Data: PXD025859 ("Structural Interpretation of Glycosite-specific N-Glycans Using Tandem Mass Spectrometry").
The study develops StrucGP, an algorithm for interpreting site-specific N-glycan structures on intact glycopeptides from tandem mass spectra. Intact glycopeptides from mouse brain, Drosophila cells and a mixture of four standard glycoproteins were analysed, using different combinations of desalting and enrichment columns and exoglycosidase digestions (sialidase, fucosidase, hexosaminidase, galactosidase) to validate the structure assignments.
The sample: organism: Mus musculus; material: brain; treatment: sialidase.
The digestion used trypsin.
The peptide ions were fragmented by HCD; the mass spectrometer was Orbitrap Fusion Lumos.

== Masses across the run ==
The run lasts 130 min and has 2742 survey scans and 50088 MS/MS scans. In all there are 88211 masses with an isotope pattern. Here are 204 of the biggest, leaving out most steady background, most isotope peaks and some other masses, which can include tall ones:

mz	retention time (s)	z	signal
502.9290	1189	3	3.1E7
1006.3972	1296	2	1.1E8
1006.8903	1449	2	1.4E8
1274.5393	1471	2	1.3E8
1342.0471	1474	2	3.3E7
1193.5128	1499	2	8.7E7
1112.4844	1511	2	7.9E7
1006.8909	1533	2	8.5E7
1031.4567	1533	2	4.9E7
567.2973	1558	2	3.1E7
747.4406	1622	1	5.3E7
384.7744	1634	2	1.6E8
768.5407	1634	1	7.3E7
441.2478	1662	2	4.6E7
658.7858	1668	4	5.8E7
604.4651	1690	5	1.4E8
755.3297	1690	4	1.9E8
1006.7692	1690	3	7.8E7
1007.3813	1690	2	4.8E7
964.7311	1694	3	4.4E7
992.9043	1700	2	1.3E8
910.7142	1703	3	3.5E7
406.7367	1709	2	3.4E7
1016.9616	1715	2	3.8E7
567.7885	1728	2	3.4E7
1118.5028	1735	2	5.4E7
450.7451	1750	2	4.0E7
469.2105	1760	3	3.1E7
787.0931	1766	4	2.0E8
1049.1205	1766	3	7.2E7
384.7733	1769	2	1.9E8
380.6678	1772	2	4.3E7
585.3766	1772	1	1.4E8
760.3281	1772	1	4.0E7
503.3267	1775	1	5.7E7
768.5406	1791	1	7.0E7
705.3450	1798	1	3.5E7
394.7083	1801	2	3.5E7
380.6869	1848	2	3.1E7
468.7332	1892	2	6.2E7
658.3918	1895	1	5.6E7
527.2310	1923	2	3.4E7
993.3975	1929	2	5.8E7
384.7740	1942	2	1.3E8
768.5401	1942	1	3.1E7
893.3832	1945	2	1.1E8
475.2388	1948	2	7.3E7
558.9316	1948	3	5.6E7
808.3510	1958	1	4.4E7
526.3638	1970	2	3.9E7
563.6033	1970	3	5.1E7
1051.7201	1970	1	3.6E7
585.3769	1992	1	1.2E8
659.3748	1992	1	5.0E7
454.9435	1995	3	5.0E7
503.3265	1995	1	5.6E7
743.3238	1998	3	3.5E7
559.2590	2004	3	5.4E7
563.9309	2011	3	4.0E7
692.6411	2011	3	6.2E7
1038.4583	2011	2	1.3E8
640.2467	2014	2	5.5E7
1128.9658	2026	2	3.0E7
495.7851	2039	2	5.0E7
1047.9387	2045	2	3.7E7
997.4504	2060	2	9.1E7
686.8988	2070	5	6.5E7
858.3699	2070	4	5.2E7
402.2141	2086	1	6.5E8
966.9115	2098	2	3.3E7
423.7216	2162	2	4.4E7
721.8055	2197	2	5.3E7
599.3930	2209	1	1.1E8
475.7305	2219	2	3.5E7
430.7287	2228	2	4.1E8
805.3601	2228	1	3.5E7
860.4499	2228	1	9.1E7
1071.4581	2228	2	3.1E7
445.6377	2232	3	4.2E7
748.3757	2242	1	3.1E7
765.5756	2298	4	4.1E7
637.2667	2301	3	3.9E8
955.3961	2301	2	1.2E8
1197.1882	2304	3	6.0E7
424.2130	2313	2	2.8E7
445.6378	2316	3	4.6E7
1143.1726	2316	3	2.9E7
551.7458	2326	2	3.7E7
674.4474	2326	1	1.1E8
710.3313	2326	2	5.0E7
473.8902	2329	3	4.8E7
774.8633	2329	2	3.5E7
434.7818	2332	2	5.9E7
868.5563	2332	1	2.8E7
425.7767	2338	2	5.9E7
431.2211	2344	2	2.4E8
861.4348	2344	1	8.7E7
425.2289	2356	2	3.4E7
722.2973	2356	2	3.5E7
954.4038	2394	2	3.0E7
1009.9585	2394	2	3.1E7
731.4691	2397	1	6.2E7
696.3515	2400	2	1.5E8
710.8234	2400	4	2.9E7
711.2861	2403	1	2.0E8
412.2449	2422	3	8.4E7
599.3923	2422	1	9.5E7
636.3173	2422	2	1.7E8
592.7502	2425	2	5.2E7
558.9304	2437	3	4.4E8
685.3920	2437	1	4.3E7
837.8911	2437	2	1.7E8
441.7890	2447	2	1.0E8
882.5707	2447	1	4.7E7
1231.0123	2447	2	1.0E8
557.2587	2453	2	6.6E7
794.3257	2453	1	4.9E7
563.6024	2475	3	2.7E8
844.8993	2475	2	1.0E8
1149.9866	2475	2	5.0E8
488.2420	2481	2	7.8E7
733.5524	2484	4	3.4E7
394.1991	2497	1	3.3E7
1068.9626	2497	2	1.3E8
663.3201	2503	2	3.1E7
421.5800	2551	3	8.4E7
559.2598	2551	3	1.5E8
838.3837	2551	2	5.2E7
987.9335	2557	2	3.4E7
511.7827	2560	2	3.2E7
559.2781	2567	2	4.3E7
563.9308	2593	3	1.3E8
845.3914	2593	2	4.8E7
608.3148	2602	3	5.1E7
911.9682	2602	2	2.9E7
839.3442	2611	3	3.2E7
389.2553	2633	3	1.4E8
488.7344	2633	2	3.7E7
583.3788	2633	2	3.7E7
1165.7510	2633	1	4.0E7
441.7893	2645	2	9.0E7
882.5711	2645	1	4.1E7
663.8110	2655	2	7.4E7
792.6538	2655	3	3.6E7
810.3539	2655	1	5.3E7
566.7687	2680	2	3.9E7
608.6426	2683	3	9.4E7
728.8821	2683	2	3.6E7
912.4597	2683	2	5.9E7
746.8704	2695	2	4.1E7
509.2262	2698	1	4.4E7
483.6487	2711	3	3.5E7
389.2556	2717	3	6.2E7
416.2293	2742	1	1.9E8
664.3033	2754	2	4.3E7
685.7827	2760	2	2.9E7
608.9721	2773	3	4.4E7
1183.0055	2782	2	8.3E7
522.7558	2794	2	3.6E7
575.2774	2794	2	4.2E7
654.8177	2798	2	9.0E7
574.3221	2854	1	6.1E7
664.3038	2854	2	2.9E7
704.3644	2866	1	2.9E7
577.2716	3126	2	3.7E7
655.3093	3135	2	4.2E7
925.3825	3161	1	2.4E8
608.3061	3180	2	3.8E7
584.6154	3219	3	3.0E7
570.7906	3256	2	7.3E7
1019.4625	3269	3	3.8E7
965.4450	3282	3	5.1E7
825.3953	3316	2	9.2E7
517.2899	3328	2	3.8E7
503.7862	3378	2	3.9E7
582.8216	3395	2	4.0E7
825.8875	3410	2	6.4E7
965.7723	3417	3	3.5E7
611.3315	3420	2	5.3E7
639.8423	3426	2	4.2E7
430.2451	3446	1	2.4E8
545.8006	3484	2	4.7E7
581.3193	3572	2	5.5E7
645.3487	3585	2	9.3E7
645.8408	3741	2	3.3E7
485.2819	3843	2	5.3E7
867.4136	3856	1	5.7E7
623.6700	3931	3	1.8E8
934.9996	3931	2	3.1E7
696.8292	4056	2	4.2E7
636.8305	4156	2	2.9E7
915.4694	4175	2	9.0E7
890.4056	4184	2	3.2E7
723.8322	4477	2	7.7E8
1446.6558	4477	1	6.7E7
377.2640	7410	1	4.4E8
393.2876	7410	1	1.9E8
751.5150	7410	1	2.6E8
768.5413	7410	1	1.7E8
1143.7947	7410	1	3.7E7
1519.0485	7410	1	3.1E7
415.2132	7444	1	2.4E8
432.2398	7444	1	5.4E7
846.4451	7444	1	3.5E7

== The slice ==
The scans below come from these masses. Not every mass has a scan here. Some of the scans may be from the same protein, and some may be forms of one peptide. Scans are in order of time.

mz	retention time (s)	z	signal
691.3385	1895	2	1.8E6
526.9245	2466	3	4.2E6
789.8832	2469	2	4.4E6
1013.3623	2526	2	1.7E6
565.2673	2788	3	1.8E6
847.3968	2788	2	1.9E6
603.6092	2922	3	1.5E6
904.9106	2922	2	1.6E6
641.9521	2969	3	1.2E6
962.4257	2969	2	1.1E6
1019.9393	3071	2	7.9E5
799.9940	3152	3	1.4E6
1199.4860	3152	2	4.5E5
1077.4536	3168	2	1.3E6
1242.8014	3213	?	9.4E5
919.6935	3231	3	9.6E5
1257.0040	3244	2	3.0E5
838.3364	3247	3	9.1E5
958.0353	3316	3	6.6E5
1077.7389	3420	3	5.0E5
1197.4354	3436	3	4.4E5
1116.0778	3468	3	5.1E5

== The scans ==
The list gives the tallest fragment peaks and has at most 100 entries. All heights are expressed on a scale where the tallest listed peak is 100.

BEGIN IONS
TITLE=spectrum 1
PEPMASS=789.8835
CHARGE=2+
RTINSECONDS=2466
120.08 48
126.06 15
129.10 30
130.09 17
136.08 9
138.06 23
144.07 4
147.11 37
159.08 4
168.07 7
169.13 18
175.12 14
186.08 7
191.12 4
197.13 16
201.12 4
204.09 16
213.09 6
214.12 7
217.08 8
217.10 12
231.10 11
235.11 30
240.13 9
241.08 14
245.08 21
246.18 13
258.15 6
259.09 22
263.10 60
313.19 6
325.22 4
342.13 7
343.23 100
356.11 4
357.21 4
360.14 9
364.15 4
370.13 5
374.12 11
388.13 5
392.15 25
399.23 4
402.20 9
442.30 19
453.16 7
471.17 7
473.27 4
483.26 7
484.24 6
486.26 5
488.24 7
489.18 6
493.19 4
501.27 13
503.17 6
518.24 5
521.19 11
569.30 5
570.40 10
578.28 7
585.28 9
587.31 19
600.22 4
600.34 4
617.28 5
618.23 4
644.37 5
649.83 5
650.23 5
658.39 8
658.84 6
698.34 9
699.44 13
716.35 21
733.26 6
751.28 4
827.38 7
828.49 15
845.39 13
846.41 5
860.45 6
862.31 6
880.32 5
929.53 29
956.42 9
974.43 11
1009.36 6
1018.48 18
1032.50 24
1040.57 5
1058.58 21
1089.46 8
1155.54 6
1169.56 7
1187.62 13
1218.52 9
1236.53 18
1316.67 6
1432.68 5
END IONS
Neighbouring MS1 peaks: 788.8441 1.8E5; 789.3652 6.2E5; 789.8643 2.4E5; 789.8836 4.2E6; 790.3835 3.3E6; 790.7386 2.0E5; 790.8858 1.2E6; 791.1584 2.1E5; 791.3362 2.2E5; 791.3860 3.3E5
Ions assigned: 147.11 [y1]; 246.18 [y2]; 343.23 [y3]; 442.30 [y4]; 570.40 [y5]; 699.44 [y6]; 828.49 [y7]; 929.53 [y8]; 1058.58 [y9]; 1187.62 [y10]; 1316.67 [y11]; 658.84 [y11^2]; 716.35 [y12^2]; 263.10 [b2]; 392.15 [b3]; 521.19 [b4]; 650.23 [b5]; 751.28 [b6]; 880.32 [b7]; 1009.36 [b8]; 1236.53 [b10]; 129.10 [y1-18]; 130.09 [y1-17]; 325.22 [y3-18]; 1040.57 [y9-18]; 649.83 [y11-18^2]; 733.26 [b6-18]; 862.31 [b7-18]; 1218.52 [b10-18]; 235.11 [a2]; 364.15 [a3]; 493.19 [a4]; 169.13 [internal VP-28]; 197.13 [internal VP]; 213.09 [internal ET-18]; 217.08 [internal DE-28]; 231.10 [internal ET]; 240.13 [internal EK-18]; 241.08 [internal EE-18]; 245.08 [internal DE]; 258.15 [internal EK]; 259.09 [internal EE]; 342.13 [internal EET-18]; 357.21 [internal EKV]; 360.14 [internal EET]; 370.13 [internal EEE-18]; 388.13 [internal EEE]; 486.26 [internal EEKV]; 488.24 [internal TEEK]; 489.18 [internal EEET]; 503.17 [internal DEEE]; 120.08 [imm F]
Best hit: FDEEETEEKVPVK
Match confidence: confident, 99%
Protein: Nucleophosmin (Npm1, Q61937)

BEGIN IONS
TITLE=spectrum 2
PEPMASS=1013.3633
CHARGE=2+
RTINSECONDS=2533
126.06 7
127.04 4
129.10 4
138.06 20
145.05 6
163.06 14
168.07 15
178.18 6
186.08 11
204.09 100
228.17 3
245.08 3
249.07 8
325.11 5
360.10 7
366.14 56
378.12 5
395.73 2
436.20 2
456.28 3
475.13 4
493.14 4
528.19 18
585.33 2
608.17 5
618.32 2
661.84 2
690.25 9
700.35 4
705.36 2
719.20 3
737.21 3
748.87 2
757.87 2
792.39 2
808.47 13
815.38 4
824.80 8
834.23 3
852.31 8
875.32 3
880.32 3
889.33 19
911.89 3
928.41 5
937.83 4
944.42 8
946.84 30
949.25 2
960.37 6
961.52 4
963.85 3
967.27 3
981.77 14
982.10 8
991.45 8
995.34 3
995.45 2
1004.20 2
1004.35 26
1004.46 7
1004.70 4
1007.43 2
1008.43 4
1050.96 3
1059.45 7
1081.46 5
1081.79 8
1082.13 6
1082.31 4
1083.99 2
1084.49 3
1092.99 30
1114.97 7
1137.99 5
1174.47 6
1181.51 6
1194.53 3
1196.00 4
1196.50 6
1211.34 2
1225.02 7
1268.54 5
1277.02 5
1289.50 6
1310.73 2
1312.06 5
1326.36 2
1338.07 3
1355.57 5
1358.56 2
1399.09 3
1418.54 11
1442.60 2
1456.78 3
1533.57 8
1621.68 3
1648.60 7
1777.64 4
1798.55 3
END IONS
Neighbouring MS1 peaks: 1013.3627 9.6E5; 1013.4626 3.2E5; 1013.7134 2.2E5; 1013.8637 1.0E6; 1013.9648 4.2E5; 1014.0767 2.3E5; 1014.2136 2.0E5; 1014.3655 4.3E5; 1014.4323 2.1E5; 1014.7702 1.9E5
Ions assigned: 249.07 [y2]; 378.12 [y3]; 493.14 [y4]; 608.17 [y5]; 737.21 [y6]; 967.27 [y8]; 1211.34 [y10]; 1326.36 [y11]; 1798.55 [y15]; 228.17 [b2]; 456.28 [b4]; 585.33 [b5]; 700.35 [b6]; 815.38 [b7]; 944.42 [b8]; 1059.45 [b9]; 1174.47 [b10]; 1289.50 [b11]; 1418.54 [b12]; 1533.57 [b13]; 1648.60 [b14]; 824.80 [b14^2]; 1777.64 [b15]; 889.33 [b15^2]; 946.84 [b16^2]; 360.10 [y3-18]; 475.13 [y4-18]; 719.20 [y6-18]; 834.23 [y7-18]; 949.25 [y8-18]; 880.32 [b15-18^2]; 937.83 [b16-18^2]; 1004.35 [precursor-18^2]
Best hit: VKLDEDDEDDDEDDEDD
Match confidence: confident, 99%
Protein: Nucleophosmin (Npm1, Q61937)

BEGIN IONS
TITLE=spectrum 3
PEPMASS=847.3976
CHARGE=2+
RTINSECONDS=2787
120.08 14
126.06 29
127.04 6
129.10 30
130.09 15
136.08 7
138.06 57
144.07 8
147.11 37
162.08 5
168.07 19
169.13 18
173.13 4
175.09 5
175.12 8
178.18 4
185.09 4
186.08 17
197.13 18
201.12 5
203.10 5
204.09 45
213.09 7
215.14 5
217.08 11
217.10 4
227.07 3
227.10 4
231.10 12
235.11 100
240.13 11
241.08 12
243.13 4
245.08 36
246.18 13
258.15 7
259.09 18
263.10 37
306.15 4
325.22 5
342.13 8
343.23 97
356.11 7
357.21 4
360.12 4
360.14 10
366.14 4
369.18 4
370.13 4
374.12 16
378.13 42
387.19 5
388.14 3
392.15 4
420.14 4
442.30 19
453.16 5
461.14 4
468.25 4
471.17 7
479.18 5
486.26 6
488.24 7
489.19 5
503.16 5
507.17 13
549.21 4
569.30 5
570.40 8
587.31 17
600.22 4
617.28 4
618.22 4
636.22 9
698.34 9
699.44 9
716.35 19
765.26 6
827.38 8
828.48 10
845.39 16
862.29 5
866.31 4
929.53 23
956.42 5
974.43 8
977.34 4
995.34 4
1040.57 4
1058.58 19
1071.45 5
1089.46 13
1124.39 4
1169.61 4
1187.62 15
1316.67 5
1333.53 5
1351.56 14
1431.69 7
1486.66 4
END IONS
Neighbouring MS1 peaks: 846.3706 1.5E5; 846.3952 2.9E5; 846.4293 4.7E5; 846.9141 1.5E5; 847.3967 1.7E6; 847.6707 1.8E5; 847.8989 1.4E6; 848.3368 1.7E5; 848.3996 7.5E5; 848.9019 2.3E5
Compared with scan 1, this peptide measures about 115.03 Da heavier. Shared peaks include that scan's y5, y6, y7, y8, y9, y10, y11 and y12^2. Moved by the same mass: that scan's b2 to 378.13 (b3 here), b3 to 507.17 (b4 here), b4 to 636.22 (b5 here), b5 to 765.26 (b6 here), b6 to 866.31 (b7 here).
Ions assigned: 147.11 [y1]; 246.18 [y2]; 343.23 [y3]; 442.30 [y4]; 570.40 [y5]; 699.44 [y6]; 828.48 [y7]; 929.53 [y8]; 1058.58 [y9]; 1187.62 [y10]; 1316.67 [y11]; 1431.69 [y12]; 716.35 [y12^2]; 263.10 [b2]; 378.13 [b3]; 507.17 [b4]; 636.22 [b5]; 765.26 [b6]; 866.31 [b7]; 995.34 [b8]; 1124.39 [b9]; 1351.56 [b11]; 129.10 [y1-18]; 130.09 [y1-17]; 325.22 [y3-18]; 1040.57 [y9-18]; 1169.61 [y10-18]; 360.12 [b3-18]; 977.34 [b8-18]; 235.11 [a2]; 479.18 [a4]; 169.13 [internal VP-28]; 197.13 [internal VP]; 203.10 [internal ET-28]; 213.09 [internal ET-18]; 217.08 [internal DE-28]; 227.07 [internal DE-18]; 231.10 [internal ET]; 240.13 [internal EK-18]; 241.08 [internal EE-18]; 245.08 [internal DE]; 258.15 [internal EK]; 259.09 [internal EE]; 342.13 [internal EET-18]; 356.11 [internal DEE-18]; 357.21 [internal EKV]; 360.14 [internal EET]; 369.18 [internal EEK-18]; 370.13 [internal EEE-18]; 374.12 [internal DEE]; 387.19 [internal EEK]; 388.14 [internal EEE]; 392.15 [internal FDE]; 486.26 [internal EEKV]; 488.24 [internal TEEK]; 503.16 [internal DEEE]; 120.08 [imm F]
Best hit: DFDEEETEEKVPVK
Match confidence: confident, 99%
Protein: Nucleophosmin (Npm1, Q61937)

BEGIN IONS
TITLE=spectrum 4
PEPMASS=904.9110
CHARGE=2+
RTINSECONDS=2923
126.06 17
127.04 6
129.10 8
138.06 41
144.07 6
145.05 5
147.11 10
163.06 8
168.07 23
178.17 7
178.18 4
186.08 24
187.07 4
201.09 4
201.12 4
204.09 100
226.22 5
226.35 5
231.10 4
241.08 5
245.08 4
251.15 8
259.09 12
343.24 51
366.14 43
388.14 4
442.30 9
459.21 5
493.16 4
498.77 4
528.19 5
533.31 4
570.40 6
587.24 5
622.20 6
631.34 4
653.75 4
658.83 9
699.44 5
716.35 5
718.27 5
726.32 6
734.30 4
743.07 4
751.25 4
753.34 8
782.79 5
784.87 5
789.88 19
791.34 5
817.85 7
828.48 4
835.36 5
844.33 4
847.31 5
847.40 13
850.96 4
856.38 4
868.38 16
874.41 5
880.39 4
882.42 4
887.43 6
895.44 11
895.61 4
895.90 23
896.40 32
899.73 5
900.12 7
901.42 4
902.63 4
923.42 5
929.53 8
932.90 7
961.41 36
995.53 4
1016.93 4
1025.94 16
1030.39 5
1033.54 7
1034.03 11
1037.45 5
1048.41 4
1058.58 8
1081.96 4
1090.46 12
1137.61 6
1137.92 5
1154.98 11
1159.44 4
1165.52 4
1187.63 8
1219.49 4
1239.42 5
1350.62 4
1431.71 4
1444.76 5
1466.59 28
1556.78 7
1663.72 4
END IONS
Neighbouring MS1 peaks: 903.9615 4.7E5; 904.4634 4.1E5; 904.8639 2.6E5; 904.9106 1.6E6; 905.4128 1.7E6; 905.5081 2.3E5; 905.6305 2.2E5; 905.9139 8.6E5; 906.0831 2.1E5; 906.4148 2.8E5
Against scan 3, the neutral mass is about 115.03 Da heavier. Shared peaks include that scan's y4, y5, y6, y7, y8, y9, y10 and y12^2. Shifted by that mass: scan 3's b3 to 493.16 (b4 here), b4 to 622.20 (b5 here), b5 to 751.25 (b6 here), b9 to 1239.42 (b10 here), b11 to 1466.59 (b12 here).
Ions assigned: 147.11 [y1]; 343.24 [y3]; 442.30 [y4]; 570.40 [y5]; 699.44 [y6]; 828.48 [y7]; 929.53 [y8]; 1058.58 [y9]; 1187.63 [y10]; 658.83 [y11^2]; 716.35 [y12^2]; 789.88 [y13^2]; 847.40 [y14^2]; 493.16 [b4]; 622.20 [b5]; 751.25 [b6]; 1239.42 [b10]; 1466.59 [b12]; 129.10 [y1-18]; 895.90 [precursor-18^2]; 896.40 [precursor-17^2]; 388.14 [internal EEE]
Best hit: DDFDEEETEEKVPVK
Match confidence: confident, 99%
Protein: Nucleophosmin (Npm1, Q61937)

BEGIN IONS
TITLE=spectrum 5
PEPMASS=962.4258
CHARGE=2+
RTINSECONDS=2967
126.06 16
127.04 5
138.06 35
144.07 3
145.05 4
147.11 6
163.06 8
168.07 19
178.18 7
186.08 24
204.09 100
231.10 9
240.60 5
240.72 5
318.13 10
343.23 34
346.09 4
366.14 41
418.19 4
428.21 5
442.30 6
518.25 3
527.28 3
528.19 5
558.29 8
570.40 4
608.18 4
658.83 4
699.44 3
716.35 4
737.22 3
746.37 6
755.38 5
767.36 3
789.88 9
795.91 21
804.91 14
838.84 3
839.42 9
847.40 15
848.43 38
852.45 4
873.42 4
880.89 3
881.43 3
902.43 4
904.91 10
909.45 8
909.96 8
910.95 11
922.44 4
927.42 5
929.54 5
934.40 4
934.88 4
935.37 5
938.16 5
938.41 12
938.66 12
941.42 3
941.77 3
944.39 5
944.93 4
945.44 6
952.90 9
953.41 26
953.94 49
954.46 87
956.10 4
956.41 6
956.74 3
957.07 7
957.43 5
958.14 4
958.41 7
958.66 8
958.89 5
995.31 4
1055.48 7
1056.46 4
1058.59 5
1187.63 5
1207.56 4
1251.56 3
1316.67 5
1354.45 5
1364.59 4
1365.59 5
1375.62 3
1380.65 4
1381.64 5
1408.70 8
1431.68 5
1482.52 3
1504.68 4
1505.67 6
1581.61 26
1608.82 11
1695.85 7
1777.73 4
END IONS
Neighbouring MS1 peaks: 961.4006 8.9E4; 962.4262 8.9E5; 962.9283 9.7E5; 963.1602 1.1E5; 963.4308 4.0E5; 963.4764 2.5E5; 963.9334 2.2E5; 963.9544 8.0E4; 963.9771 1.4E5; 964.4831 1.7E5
Relative to scan 4, the neutral mass is about 115.03 Da heavier. Recurring here: scan 4's y6, y8, y9, y10, y11^2, y12^2, y13^2 and y14^2. Shifted by that mass: that scan's b4 to 608.18 (b5 here), b5 to 737.22 (b6 here), b10 to 1354.45 (b11 here), b12 to 1581.61 (b13 here).
Ions assigned: 147.11 [y1]; 343.23 [y3]; 442.30 [y4]; 570.40 [y5]; 699.44 [y6]; 929.54 [y8]; 1058.59 [y9]; 1187.63 [y10]; 1316.67 [y11]; 658.83 [y11^2]; 1431.68 [y12]; 716.35 [y12^2]; 789.88 [y13^2]; 847.40 [y14^2]; 904.91 [y15^2]; 346.09 [b3]; 608.18 [b5]; 737.22 [b6]; 995.31 [b8]; 1354.45 [b11]; 1581.61 [b13]; 1777.73 [b15]; 953.41 [precursor-18^2]
Best hit: DDDFDEEETEEKVPVK
Match confidence: confident, 99%
Protein: Nucleophosmin (Npm1, Q61937)

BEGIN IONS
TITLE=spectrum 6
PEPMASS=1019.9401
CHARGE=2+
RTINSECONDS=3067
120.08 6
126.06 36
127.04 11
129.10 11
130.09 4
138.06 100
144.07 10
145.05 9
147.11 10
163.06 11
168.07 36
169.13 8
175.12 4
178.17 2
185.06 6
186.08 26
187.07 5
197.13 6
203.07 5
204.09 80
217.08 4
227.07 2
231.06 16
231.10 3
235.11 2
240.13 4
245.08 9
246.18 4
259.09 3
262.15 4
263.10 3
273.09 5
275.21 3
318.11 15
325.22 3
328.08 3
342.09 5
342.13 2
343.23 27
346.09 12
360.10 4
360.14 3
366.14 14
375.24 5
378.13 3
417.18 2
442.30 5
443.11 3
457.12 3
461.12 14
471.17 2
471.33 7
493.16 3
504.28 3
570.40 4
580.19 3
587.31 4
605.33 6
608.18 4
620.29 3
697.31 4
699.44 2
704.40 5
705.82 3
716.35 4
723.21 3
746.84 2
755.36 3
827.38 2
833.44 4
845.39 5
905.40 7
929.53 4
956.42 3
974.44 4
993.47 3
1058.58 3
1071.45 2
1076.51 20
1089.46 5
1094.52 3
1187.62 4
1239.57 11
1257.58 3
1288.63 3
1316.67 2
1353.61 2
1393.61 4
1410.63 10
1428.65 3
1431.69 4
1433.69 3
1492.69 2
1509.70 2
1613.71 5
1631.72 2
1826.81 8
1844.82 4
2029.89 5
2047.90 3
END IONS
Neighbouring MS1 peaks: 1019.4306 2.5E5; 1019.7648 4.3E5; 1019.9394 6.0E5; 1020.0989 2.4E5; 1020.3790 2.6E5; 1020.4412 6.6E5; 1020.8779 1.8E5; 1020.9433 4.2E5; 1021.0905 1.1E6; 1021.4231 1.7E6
Compared with scan 5, this peptide measures about 115.03 Da heavier. The peaks in common include that scan's y5, y6, y8, y9, y10, y11, y12 and y12^2. Moved by the same mass: scan 5's b5 to 723.21 (b6 here).
Ions assigned: 147.11 [y1]; 246.18 [y2]; 343.23 [y3]; 442.30 [y4]; 570.40 [y5]; 699.44 [y6]; 929.53 [y8]; 1058.58 [y9]; 1187.62 [y10]; 1316.67 [y11]; 1431.69 [y12]; 716.35 [y12^2]; 231.06 [b2]; 346.09 [b3]; 461.12 [b4]; 608.18 [b5]; 723.21 [b6]; 129.10 [y1-18]; 130.09 [y1-17]; 325.22 [y3-18]; 328.08 [b3-18]; 443.11 [b4-18]; 203.07 [a2]; 580.19 [a5]; 120.08 [imm F]
Best hit: DDDDFDEEETEEKVPVK
Match confidence: confident, 99%
Protein: Nucleophosmin (Npm1, Q61937)

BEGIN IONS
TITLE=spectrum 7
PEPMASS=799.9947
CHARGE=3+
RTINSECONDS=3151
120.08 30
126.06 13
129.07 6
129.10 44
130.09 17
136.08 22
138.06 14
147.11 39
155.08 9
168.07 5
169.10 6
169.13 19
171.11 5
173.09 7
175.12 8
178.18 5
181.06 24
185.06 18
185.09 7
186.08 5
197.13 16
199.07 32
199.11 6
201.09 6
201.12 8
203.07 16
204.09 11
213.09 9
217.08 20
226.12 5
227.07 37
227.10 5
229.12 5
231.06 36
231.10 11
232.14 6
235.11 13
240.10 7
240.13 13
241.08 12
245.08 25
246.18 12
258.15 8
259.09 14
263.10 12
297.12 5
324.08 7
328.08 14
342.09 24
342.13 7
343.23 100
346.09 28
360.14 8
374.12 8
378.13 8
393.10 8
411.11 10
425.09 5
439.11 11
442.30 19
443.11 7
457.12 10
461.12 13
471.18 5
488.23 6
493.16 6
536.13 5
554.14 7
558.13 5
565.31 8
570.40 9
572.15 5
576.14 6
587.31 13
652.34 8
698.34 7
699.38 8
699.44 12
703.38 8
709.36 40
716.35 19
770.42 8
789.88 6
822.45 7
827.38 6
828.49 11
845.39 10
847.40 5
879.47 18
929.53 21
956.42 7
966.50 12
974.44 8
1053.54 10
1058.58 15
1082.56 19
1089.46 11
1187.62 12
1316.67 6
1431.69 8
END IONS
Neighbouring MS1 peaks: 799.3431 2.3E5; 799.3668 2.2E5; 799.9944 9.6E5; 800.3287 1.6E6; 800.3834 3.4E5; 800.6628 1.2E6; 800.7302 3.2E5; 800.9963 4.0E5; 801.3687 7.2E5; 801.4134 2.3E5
Against scan 6, this peptide measures about 359.10 Da heavier. Shared peaks include scan 6's y5, y6, y8, y9, y10, y11, y12 and y12^2.
Ions assigned: 147.11 [y1]; 246.18 [y2]; 343.23 [y3]; 442.30 [y4]; 570.40 [y5]; 699.44 [y6]; 828.49 [y7]; 929.53 [y8]; 1058.58 [y9]; 1187.62 [y10]; 1316.67 [y11]; 1431.69 [y12]; 716.35 [y12^2]; 789.88 [y13^2]; 847.40 [y14^2]; 245.08 [b2]; 129.10 [y1-18]; 130.09 [y1-17]; 227.07 [b2-18]; 342.09 [b3-18]; 457.12 [b4-18]; 572.15 [b5-18]; 217.08 [a2]; 342.13 [internal EET-18]; 346.09 [internal DDD]; 360.14 [internal EET]; 374.12 [internal DEE]; 378.13 [internal DDF]; 461.12 [internal DDDD]; 488.23 [internal TEEK]; 493.16 [internal DDDF]; 120.08 [imm F]
Best hit: EDDDDDDFDEEETEEKVPVK
Match confidence: confident, 99%
Protein: Nucleophosmin (Npm1, Q61937)

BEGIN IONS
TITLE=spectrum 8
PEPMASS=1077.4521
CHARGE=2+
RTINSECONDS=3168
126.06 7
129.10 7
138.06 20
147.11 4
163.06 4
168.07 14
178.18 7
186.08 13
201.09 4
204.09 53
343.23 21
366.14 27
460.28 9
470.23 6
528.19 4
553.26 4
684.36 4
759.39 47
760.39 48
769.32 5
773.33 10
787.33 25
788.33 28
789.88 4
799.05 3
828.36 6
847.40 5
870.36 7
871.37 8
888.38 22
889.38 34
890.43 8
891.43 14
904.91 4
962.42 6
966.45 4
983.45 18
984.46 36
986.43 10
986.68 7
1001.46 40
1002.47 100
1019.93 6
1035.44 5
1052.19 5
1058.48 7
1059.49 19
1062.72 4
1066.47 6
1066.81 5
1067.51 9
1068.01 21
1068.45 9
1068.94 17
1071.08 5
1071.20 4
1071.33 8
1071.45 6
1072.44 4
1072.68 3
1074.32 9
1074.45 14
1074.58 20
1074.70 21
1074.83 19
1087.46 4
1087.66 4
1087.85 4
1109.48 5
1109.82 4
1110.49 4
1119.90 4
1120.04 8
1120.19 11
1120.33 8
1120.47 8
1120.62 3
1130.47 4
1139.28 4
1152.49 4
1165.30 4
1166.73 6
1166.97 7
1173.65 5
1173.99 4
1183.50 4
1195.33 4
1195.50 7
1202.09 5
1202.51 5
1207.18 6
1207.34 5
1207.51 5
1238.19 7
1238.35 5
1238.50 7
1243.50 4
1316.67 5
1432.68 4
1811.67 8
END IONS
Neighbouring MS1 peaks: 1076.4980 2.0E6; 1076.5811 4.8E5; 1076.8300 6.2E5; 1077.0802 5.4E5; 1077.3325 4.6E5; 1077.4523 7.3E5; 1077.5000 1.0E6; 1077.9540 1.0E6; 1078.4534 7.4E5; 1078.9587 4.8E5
Against scan 6, this peptide measures about 115.02 Da heavier. Shared peaks include scan 6's y1, y3 and y11.
Ions assigned: 147.11 [y1]; 343.23 [y3]; 1316.67 [y11]; 789.88 [y13^2]; 847.40 [y14^2]; 904.91 [y15^2]; 962.42 [y16^2]; 1019.93 [y17^2]; 1811.67 [b15]; 129.10 [y1-18]; 1068.45 [precursor-18^2]; 1068.94 [precursor-17^2]
Best hit: DDDDDFDEEETEEKVPVK
Match confidence: leaning, 70%
Protein: Nucleophosmin (Npm1, Q61937), if the peptide is right

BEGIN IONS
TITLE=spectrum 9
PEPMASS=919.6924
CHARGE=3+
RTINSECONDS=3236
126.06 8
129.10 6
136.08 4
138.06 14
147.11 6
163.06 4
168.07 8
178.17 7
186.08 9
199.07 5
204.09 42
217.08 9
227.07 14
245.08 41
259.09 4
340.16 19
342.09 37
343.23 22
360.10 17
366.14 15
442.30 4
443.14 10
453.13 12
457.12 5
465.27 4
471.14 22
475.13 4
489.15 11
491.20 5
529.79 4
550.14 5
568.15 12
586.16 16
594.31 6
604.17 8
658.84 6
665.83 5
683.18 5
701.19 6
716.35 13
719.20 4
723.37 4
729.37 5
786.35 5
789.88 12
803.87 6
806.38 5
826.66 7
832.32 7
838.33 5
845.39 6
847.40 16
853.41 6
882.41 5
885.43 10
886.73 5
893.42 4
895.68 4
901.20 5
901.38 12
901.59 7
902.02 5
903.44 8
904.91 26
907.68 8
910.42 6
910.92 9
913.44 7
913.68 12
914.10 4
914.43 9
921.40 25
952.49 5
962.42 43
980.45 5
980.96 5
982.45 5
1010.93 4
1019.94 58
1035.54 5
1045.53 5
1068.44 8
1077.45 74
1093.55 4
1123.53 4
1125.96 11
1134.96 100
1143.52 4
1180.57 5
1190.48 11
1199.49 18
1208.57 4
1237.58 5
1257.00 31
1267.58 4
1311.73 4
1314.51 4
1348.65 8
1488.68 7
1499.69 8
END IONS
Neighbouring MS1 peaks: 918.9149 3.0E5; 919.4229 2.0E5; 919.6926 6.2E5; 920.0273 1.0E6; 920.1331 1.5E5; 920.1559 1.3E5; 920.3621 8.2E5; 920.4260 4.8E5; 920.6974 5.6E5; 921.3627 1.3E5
Against scan 7, the neutral mass is about 359.09 Da heavier. The peaks in common include that scan's b2, y1, y3, y4, y12^2, y13^2 and y14^2.
Ions assigned: 147.11 [y1]; 343.23 [y3]; 442.30 [y4]; 465.27 [y8^2]; 529.79 [y9^2]; 594.31 [y10^2]; 658.84 [y11^2]; 716.35 [y12^2]; 789.88 [y13^2]; 847.40 [y14^2]; 904.91 [y15^2]; 962.42 [y16^2]; 1019.94 [y17^2]; 1077.45 [y18^2]; 1134.96 [y19^2]; 1199.49 [y20^2]; 1257.00 [y21^2]; 1314.51 [y22^2]; 245.08 [b2]; 360.10 [b3]; 489.15 [b4]; 604.17 [b5]; 719.20 [b6]; 129.10 [y1-18]; 1010.93 [y17-18^2]; 1068.44 [y18-18^2]; 1125.96 [y19-18^2]; 1190.48 [y20-18^2]; 227.07 [b2-18]; 342.09 [b3-18]; 471.14 [b4-18]; 586.16 [b5-18]; 701.19 [b6-18]; 217.08 [a2]; 913.68 [precursor-18^3]; 259.09 [internal EE]; 475.13 [internal DDED]
Best hit: EDDEDDDDDDFDEEETEEKVPVK
Match confidence: confident, 99%
Protein: Nucleophosmin (Npm1, Q61937)

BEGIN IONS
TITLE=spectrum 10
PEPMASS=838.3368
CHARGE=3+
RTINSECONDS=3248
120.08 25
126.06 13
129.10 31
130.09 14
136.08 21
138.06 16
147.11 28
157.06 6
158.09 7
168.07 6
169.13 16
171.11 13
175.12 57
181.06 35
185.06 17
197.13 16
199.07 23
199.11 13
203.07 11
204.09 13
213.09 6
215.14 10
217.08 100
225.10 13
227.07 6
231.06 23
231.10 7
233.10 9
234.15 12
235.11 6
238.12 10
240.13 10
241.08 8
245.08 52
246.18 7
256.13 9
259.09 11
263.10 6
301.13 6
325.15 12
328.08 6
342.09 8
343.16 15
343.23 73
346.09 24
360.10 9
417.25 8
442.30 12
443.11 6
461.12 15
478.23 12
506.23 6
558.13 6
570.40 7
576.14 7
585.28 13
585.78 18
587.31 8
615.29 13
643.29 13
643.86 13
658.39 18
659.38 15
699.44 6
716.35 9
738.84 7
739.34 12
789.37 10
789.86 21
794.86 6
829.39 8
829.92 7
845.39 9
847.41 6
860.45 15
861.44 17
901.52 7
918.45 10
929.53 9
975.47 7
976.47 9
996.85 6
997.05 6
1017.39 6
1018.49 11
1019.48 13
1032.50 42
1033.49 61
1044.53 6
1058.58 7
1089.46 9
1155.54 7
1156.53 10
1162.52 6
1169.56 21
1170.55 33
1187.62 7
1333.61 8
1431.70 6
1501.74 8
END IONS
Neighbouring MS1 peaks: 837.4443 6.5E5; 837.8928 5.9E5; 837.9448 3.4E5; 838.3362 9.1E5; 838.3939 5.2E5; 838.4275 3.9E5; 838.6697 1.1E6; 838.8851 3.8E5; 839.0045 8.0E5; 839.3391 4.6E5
Relative to scan 7, the neutral mass is about 115.03 Da heavier. Recurring here: scan 7's y4, y5, y6, y8, y9, y10, y12 and y12^2. Moved by the same mass: scan 7's b2 to 360.10 (b3 here).
Ions assigned: 147.11 [y1]; 246.18 [y2]; 343.23 [y3]; 442.30 [y4]; 570.40 [y5]; 699.44 [y6]; 929.53 [y8]; 1058.58 [y9]; 1187.62 [y10]; 1431.70 [y12]; 716.35 [y12^2]; 245.08 [b2]; 360.10 [b3]; 129.10 [y1-18]; 130.09 [y1-17]; 227.07 [b2-18]; 342.09 [b3-18]; 217.08 [a2]; 346.09 [internal DDD]; 461.12 [internal DDDD]; 120.08 [imm F]
Best hit: DEDDDDDDFDEEETEEKVPVK
Match confidence: confident, 99%
Protein: Nucleophosmin (Npm1, Q61937)

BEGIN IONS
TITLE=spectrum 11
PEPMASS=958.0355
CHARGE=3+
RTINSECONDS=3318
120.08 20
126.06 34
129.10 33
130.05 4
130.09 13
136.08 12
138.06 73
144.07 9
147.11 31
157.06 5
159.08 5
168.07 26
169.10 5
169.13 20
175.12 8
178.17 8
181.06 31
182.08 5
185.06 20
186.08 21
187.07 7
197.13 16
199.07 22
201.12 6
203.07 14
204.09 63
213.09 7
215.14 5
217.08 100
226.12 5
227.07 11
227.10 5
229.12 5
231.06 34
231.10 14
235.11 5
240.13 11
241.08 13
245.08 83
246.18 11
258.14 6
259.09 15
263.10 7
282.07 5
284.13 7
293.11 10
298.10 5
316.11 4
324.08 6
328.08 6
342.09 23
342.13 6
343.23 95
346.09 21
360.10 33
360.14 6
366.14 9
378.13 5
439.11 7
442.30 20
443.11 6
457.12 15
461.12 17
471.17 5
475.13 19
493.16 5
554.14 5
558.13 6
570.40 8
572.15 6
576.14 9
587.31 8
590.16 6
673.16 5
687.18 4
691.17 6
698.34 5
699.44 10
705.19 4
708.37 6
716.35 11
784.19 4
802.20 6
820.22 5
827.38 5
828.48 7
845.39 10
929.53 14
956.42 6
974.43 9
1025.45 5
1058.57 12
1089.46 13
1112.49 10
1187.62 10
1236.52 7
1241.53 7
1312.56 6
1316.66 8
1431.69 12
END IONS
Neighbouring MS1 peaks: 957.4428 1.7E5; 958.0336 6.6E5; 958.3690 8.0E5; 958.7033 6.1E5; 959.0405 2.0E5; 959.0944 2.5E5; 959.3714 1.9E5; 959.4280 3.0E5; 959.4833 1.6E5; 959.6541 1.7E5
Relative to scan 9, this peptide measures about 115.03 Da heavier. Shared peaks include that scan's y1, y3, y4 and y12^2. Moved by the same mass: that scan's b2 to 360.10 (b3 here), b3 to 475.13 (b4 here).
Ions assigned: 147.11 [y1]; 246.18 [y2]; 343.23 [y3]; 442.30 [y4]; 570.40 [y5]; 699.44 [y6]; 828.48 [y7]; 929.53 [y8]; 1058.57 [y9]; 1187.62 [y10]; 1316.66 [y11]; 1431.69 [y12]; 716.35 [y12^2]; 245.08 [b2]; 360.10 [b3]; 475.13 [b4]; 129.10 [y1-18]; 130.09 [y1-17]; 227.07 [b2-18]; 342.09 [b3-18]; 457.12 [b4-18]; 217.08 [a2]; 342.13 [internal EET-18]; 346.09 [internal DDD]; 360.14 [internal EET]; 378.13 [internal DDF]; 461.12 [internal DDDD]; 493.16 [internal DDDF]; 120.08 [imm F]
Best hit: DEDDEDDDDDDFDEEETEEKVPVK
Match confidence: confident, 99%
Protein: Nucleophosmin (Npm1, Q61937)

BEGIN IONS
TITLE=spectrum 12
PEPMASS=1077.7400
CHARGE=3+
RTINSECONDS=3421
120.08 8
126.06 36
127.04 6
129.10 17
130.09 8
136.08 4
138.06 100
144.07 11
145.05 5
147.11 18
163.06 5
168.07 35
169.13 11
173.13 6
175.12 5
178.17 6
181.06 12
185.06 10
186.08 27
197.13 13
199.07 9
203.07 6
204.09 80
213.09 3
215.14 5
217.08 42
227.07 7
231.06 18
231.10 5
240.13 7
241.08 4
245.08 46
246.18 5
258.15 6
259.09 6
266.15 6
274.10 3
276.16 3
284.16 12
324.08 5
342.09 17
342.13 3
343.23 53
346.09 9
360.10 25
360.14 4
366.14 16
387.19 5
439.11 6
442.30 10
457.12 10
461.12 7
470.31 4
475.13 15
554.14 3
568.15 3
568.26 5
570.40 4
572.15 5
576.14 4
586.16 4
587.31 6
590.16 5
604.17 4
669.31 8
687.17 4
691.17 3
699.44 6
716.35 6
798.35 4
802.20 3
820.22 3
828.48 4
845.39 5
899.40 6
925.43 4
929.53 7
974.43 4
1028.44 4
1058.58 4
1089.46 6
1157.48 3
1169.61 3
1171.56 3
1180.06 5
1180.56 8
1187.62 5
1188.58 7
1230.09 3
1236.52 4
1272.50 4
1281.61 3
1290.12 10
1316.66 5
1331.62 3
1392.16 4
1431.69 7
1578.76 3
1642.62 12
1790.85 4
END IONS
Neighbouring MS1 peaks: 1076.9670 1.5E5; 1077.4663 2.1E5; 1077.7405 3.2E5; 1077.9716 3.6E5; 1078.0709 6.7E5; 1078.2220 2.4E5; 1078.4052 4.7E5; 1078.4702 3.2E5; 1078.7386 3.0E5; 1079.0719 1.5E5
Compared with scan 11, this peptide measures about 359.11 Da heavier. Recurring here: scan 11's y6, y7, y8, y9, y10, y11, y12 and y12^2.
Ions assigned: 147.11 [y1]; 246.18 [y2]; 343.23 [y3]; 442.30 [y4]; 570.40 [y5]; 699.44 [y6]; 828.48 [y7]; 929.53 [y8]; 1058.58 [y9]; 1187.62 [y10]; 1316.66 [y11]; 1431.69 [y12]; 716.35 [y12^2]; 1578.76 [y13]; 245.08 [b2]; 360.10 [b3]; 475.13 [b4]; 604.17 [b5]; 129.10 [y1-18]; 130.09 [y1-17]; 1169.61 [y10-18]; 227.07 [b2-18]; 342.09 [b3-18]; 457.12 [b4-18]; 586.16 [b5-18]; 217.08 [a2]; 342.13 [internal EET-18]; 346.09 [internal DDD]; 360.14 [internal EET]; 387.19 [internal EEK]; 461.12 [internal DDDD]; 120.08 [imm F]
Best hit: DEDDEDDEDDDDDDFDEEETEEKVPVK
Match confidence: confident, 99%
Protein: Nucleophosmin (Npm1, Q61937)

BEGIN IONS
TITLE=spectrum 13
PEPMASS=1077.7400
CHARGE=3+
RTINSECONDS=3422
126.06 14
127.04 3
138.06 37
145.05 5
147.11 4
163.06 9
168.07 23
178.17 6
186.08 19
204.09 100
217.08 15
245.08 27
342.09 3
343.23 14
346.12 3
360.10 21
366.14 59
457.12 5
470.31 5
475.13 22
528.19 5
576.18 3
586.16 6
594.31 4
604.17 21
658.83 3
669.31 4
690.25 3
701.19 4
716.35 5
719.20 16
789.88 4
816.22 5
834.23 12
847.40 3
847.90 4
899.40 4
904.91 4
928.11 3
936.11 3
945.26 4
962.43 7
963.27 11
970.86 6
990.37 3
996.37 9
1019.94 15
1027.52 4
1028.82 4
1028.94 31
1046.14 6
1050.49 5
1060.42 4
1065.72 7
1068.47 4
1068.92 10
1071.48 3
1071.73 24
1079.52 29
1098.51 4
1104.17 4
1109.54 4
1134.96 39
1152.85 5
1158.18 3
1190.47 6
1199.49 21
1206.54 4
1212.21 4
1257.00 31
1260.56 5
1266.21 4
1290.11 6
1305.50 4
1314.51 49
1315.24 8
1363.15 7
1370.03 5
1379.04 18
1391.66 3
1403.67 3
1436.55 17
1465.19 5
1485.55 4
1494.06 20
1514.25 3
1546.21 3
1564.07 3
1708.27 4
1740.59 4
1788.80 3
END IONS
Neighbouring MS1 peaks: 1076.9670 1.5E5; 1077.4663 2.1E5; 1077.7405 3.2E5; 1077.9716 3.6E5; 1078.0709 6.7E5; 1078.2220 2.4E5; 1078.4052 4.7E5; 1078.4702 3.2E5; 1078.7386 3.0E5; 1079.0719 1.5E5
Same precursor as scan 12 and at about the same time. Shared peaks include that scan's b2, b3, b4, b5, y1, y3 and y12^2.
Ions assigned: 147.11 [y1]; 343.23 [y3]; 594.31 [y10^2]; 658.83 [y11^2]; 716.35 [y12^2]; 789.88 [y13^2]; 847.40 [y14^2]; 904.91 [y15^2]; 962.43 [y16^2]; 1019.94 [y17^2]; 1134.96 [y19^2]; 1199.49 [y20^2]; 1257.00 [y21^2]; 1314.51 [y22^2]; 1379.04 [y23^2]; 1436.55 [y24^2]; 1494.06 [y25^2]; 996.37 [y25^3]; 245.08 [b2]; 360.10 [b3]; 475.13 [b4]; 604.17 [b5]; 719.20 [b6]; 834.23 [b7]; 963.27 [b8]; 1190.47 [y20-18^2]; 1305.50 [y22-18^2]; 1370.03 [y23-18^2]; 1485.55 [y25-17^2]; 342.09 [b3-18]; 457.12 [b4-18]; 586.16 [b5-18]; 701.19 [b6-18]; 816.22 [b7-18]; 945.26 [b8-18]; 217.08 [a2]; 576.18 [a5]; 1071.73 [precursor-18^3]; 847.90 [y14^2 isotope]
Best hit: DEDDEDDEDDDDDDFDEEETEEKVPVK
Match confidence: confident, 99%
Protein: Nucleophosmin (Npm1, Q61937)

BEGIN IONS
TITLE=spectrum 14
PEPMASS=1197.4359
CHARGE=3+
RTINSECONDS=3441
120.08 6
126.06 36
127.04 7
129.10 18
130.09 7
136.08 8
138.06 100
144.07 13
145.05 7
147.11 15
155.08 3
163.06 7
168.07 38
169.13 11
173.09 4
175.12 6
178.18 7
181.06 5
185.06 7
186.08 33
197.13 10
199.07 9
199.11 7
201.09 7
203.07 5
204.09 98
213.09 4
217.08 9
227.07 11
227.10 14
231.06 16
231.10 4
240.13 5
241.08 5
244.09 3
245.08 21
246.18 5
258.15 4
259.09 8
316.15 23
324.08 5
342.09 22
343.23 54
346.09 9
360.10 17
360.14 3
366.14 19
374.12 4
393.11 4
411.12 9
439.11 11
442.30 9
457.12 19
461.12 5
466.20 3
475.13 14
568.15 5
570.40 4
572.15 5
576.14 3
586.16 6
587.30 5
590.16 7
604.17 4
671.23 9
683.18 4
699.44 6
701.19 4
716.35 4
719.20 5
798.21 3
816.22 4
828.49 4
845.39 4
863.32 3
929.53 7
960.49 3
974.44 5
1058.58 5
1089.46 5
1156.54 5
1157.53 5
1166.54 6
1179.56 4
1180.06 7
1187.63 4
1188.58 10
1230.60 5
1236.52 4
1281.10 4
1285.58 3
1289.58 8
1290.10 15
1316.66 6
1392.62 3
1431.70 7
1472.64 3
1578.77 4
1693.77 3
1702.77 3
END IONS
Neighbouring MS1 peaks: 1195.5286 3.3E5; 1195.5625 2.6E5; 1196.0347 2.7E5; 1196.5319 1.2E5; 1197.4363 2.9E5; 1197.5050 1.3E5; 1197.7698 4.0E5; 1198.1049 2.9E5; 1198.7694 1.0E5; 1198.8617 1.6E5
Compared with scan 12, the neutral mass is about 359.09 Da heavier. Recurring here: scan 12's y7, y8, y9, y10, y11, y12, y12^2 and y13. Shifted by that mass: scan 12's b2 to 604.17 (b5 here), b3 to 719.20 (b6 here).
Ions assigned: 147.11 [y1]; 246.18 [y2]; 343.23 [y3]; 442.30 [y4]; 570.40 [y5]; 699.44 [y6]; 828.49 [y7]; 929.53 [y8]; 1058.58 [y9]; 1187.63 [y10]; 1316.66 [y11]; 1431.70 [y12]; 716.35 [y12^2]; 1578.77 [y13]; 1693.77 [y14]; 245.08 [b2]; 360.10 [b3]; 475.13 [b4]; 604.17 [b5]; 719.20 [b6]; 129.10 [y1-18]; 130.09 [y1-17]; 227.07 [b2-18]; 342.09 [b3-18]; 457.12 [b4-18]; 586.16 [b5-18]; 701.19 [b6-18]; 816.22 [b7-18]; 217.08 [a2]; 346.09 [internal DDD]; 360.14 [internal EET]; 374.12 [internal DEE]; 461.12 [internal DDDD]; 120.08 [imm F]
Best hit: EDDDEDDEDDEDDDDDDFDEEETEEKVPVK
Match confidence: confident, 99%
Protein: Nucleophosmin (Npm1, Q61937)

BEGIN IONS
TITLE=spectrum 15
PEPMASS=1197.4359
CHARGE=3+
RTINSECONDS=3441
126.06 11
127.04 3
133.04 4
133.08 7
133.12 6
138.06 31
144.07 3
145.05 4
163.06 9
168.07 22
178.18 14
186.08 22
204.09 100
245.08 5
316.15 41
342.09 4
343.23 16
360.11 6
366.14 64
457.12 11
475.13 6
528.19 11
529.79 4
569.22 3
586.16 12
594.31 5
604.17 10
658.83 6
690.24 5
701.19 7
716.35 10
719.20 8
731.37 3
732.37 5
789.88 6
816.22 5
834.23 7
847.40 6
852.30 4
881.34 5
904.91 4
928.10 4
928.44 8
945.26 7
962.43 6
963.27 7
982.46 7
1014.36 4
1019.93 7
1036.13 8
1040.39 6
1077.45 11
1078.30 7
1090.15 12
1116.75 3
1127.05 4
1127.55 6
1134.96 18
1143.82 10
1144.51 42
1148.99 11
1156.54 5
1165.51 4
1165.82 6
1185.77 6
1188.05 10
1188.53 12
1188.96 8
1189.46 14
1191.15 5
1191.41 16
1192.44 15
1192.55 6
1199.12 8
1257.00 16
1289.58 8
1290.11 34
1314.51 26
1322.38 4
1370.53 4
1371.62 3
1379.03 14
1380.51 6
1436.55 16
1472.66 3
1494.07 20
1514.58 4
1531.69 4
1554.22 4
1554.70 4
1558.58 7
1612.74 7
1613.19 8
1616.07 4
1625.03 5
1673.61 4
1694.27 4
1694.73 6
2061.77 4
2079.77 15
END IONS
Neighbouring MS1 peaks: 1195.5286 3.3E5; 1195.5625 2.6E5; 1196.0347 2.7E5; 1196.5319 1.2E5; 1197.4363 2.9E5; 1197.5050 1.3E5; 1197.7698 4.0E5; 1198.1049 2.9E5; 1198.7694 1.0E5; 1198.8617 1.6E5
Same precursor as scan 14 and at about the same time. Recurring here: that scan's b2, b3, b4, b5, b6, y3 and y12^2.
Ions assigned: 343.23 [y3]; 529.79 [y9^2]; 594.31 [y10^2]; 658.83 [y11^2]; 716.35 [y12^2]; 789.88 [y13^2]; 847.40 [y14^2]; 904.91 [y15^2]; 962.43 [y16^2]; 1019.93 [y17^2]; 1077.45 [y18^2]; 1134.96 [y19^2]; 1257.00 [y21^2]; 1314.51 [y22^2]; 1379.03 [y23^2]; 1436.55 [y24^2]; 1494.07 [y25^2]; 1558.58 [y26^2]; 1673.61 [y28^2]; 245.08 [b2]; 360.11 [b3]; 475.13 [b4]; 604.17 [b5]; 719.20 [b6]; 834.23 [b7]; 963.27 [b8]; 1078.30 [b9]; 1322.38 [b11]; 1370.53 [y23-17^2]; 342.09 [b3-18]; 457.12 [b4-18]; 586.16 [b5-18]; 701.19 [b6-18]; 816.22 [b7-18]; 945.26 [b8-18]
Best hit: EDDDEDDEDDEDDDDDDFDEEETEEKVPVK
Match confidence: confident, 99%
Protein: Nucleophosmin (Npm1, Q61937)

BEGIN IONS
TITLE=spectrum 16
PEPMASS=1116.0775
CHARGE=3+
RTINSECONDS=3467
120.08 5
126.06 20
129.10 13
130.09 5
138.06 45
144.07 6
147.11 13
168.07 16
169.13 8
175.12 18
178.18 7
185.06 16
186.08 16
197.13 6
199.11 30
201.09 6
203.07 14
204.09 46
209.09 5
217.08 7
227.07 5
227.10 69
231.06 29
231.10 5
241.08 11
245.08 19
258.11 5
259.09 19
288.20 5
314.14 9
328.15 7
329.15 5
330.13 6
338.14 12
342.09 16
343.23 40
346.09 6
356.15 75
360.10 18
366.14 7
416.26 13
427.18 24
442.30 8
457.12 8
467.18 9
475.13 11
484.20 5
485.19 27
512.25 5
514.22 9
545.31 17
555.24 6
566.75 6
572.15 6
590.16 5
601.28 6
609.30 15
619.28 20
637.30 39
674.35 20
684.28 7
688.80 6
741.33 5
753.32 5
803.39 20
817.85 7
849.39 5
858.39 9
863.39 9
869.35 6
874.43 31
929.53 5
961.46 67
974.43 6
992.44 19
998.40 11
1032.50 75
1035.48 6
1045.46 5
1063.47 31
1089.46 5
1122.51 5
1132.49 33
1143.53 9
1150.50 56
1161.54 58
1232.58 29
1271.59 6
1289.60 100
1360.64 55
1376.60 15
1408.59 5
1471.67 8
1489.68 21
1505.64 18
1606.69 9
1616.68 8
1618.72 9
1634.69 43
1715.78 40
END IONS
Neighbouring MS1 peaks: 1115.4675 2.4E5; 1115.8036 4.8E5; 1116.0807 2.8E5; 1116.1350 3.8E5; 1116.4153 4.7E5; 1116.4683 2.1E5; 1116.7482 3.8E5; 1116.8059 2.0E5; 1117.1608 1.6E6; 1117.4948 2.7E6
Relative to scan 12, the neutral mass is about 115.01 Da heavier. Recurring here: that scan's y1, y3, y4 and y8.
Ions assigned: 147.11 [y1]; 343.23 [y3]; 442.30 [y4]; 929.53 [y8]; 231.06 [b2]; 360.10 [b3]; 475.13 [b4]; 590.16 [b5]; 129.10 [y1-18]; 130.09 [y1-17]; 342.09 [b3-18]; 457.12 [b4-18]; 572.15 [b5-18]; 203.07 [a2]; 120.08 [imm F]
Best hit: DDEDDEDDEDDDDDDFDEEETEEKVPVK
Match confidence: fairly confident, 90%
Protein: Nucleophosmin (Npm1, Q61937)

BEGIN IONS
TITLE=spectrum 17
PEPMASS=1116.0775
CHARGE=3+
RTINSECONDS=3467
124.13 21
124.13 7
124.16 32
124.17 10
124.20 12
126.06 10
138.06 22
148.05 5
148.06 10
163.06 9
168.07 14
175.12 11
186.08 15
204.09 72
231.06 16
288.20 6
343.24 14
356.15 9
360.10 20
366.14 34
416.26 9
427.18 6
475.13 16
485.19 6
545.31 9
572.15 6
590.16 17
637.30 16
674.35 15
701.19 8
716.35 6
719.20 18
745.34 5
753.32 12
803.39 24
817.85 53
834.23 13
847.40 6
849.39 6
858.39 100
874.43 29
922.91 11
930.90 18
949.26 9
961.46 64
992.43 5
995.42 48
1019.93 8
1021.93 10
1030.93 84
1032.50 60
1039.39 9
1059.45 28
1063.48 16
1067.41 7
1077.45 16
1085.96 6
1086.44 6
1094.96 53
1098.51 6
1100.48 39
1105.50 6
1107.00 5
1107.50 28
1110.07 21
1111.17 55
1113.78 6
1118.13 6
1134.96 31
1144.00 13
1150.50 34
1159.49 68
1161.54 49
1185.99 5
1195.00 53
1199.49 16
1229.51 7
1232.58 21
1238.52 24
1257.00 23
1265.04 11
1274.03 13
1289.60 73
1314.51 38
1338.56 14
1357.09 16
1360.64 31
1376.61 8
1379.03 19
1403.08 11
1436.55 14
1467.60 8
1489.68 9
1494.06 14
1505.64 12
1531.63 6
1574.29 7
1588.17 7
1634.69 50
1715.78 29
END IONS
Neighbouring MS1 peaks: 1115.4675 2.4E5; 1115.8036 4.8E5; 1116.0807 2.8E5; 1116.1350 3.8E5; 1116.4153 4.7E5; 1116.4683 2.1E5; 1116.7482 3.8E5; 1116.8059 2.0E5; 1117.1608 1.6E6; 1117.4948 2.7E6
The same precursor as scan 16 and at about the same time. Recurring here: scan 16's b2, b3, b4, b5 and y3.
Ions assigned: 343.24 [y3]; 716.35 [y12^2]; 847.40 [y14^2]; 1019.93 [y17^2]; 1077.45 [y18^2]; 1134.96 [y19^2]; 1199.49 [y20^2]; 1257.00 [y21^2]; 1314.51 [y22^2]; 1379.03 [y23^2]; 1436.55 [y24^2]; 1494.06 [y25^2]; 1039.39 [y26^3]; 231.06 [b2]; 360.10 [b3]; 475.13 [b4]; 590.16 [b5]; 719.20 [b6]; 834.23 [b7]; 949.26 [b8]; 572.15 [b5-18]; 701.19 [b6-18]; 1110.07 [precursor-18^3]
Best hit: DDEDDEDDEDDDDDDFDEEETEEKVPVK
Match confidence: fairly confident, 90%
Protein: Nucleophosmin (Npm1, Q61937)

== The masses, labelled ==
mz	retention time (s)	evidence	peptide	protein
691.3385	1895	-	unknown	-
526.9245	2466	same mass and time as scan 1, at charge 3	FDEEETEEKVPVK	Npm1
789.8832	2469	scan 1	FDEEETEEKVPVK	Npm1
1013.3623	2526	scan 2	VKLDEDDEDDDEDDEDD	Npm1
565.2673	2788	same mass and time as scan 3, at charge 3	DFDEEETEEKVPVK	Npm1
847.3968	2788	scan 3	DFDEEETEEKVPVK	Npm1
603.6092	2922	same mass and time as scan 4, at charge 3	DDFDEEETEEKVPVK	Npm1
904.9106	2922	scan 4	DDFDEEETEEKVPVK	Npm1
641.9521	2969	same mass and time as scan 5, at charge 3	DDDFDEEETEEKVPVK	Npm1
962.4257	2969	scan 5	DDDFDEEETEEKVPVK	Npm1
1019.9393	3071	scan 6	DDDDFDEEETEEKVPVK	Npm1
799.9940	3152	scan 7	EDDDDDDFDEEETEEKVPVK	Npm1
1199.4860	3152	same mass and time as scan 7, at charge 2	EDDDDDDFDEEETEEKVPVK	Npm1
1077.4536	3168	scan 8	DDDDDFDEEETEEKVPVK (uncertain)	Npm1, if the peptide is right
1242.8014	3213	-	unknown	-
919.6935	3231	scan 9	EDDEDDDDDDFDEEETEEKVPVK	Npm1
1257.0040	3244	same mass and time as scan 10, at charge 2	DEDDDDDDFDEEETEEKVPVK	Npm1
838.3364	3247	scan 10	DEDDDDDDFDEEETEEKVPVK	Npm1
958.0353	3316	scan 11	DEDDEDDDDDDFDEEETEEKVPVK	Npm1
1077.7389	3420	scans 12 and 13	DEDDEDDEDDDDDDFDEEETEEKVPVK	Npm1
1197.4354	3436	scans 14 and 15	EDDDEDDEDDEDDDDDDFDEEETEEKVPVK	Npm1
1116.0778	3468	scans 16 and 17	DDEDDEDDEDDDDDDFDEEETEEKVPVK	Npm1

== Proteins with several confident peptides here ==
- Scans 1, 2, 3, 4, 5, 6, 7, 9, 10, 11, 12, 13, 14, 15, 16 and 17: 13 peptides of Nucleophosmin (Npm1, Q61937). These scans cover residues 156-192 of its 292 residues. Scan 8 may belong here too.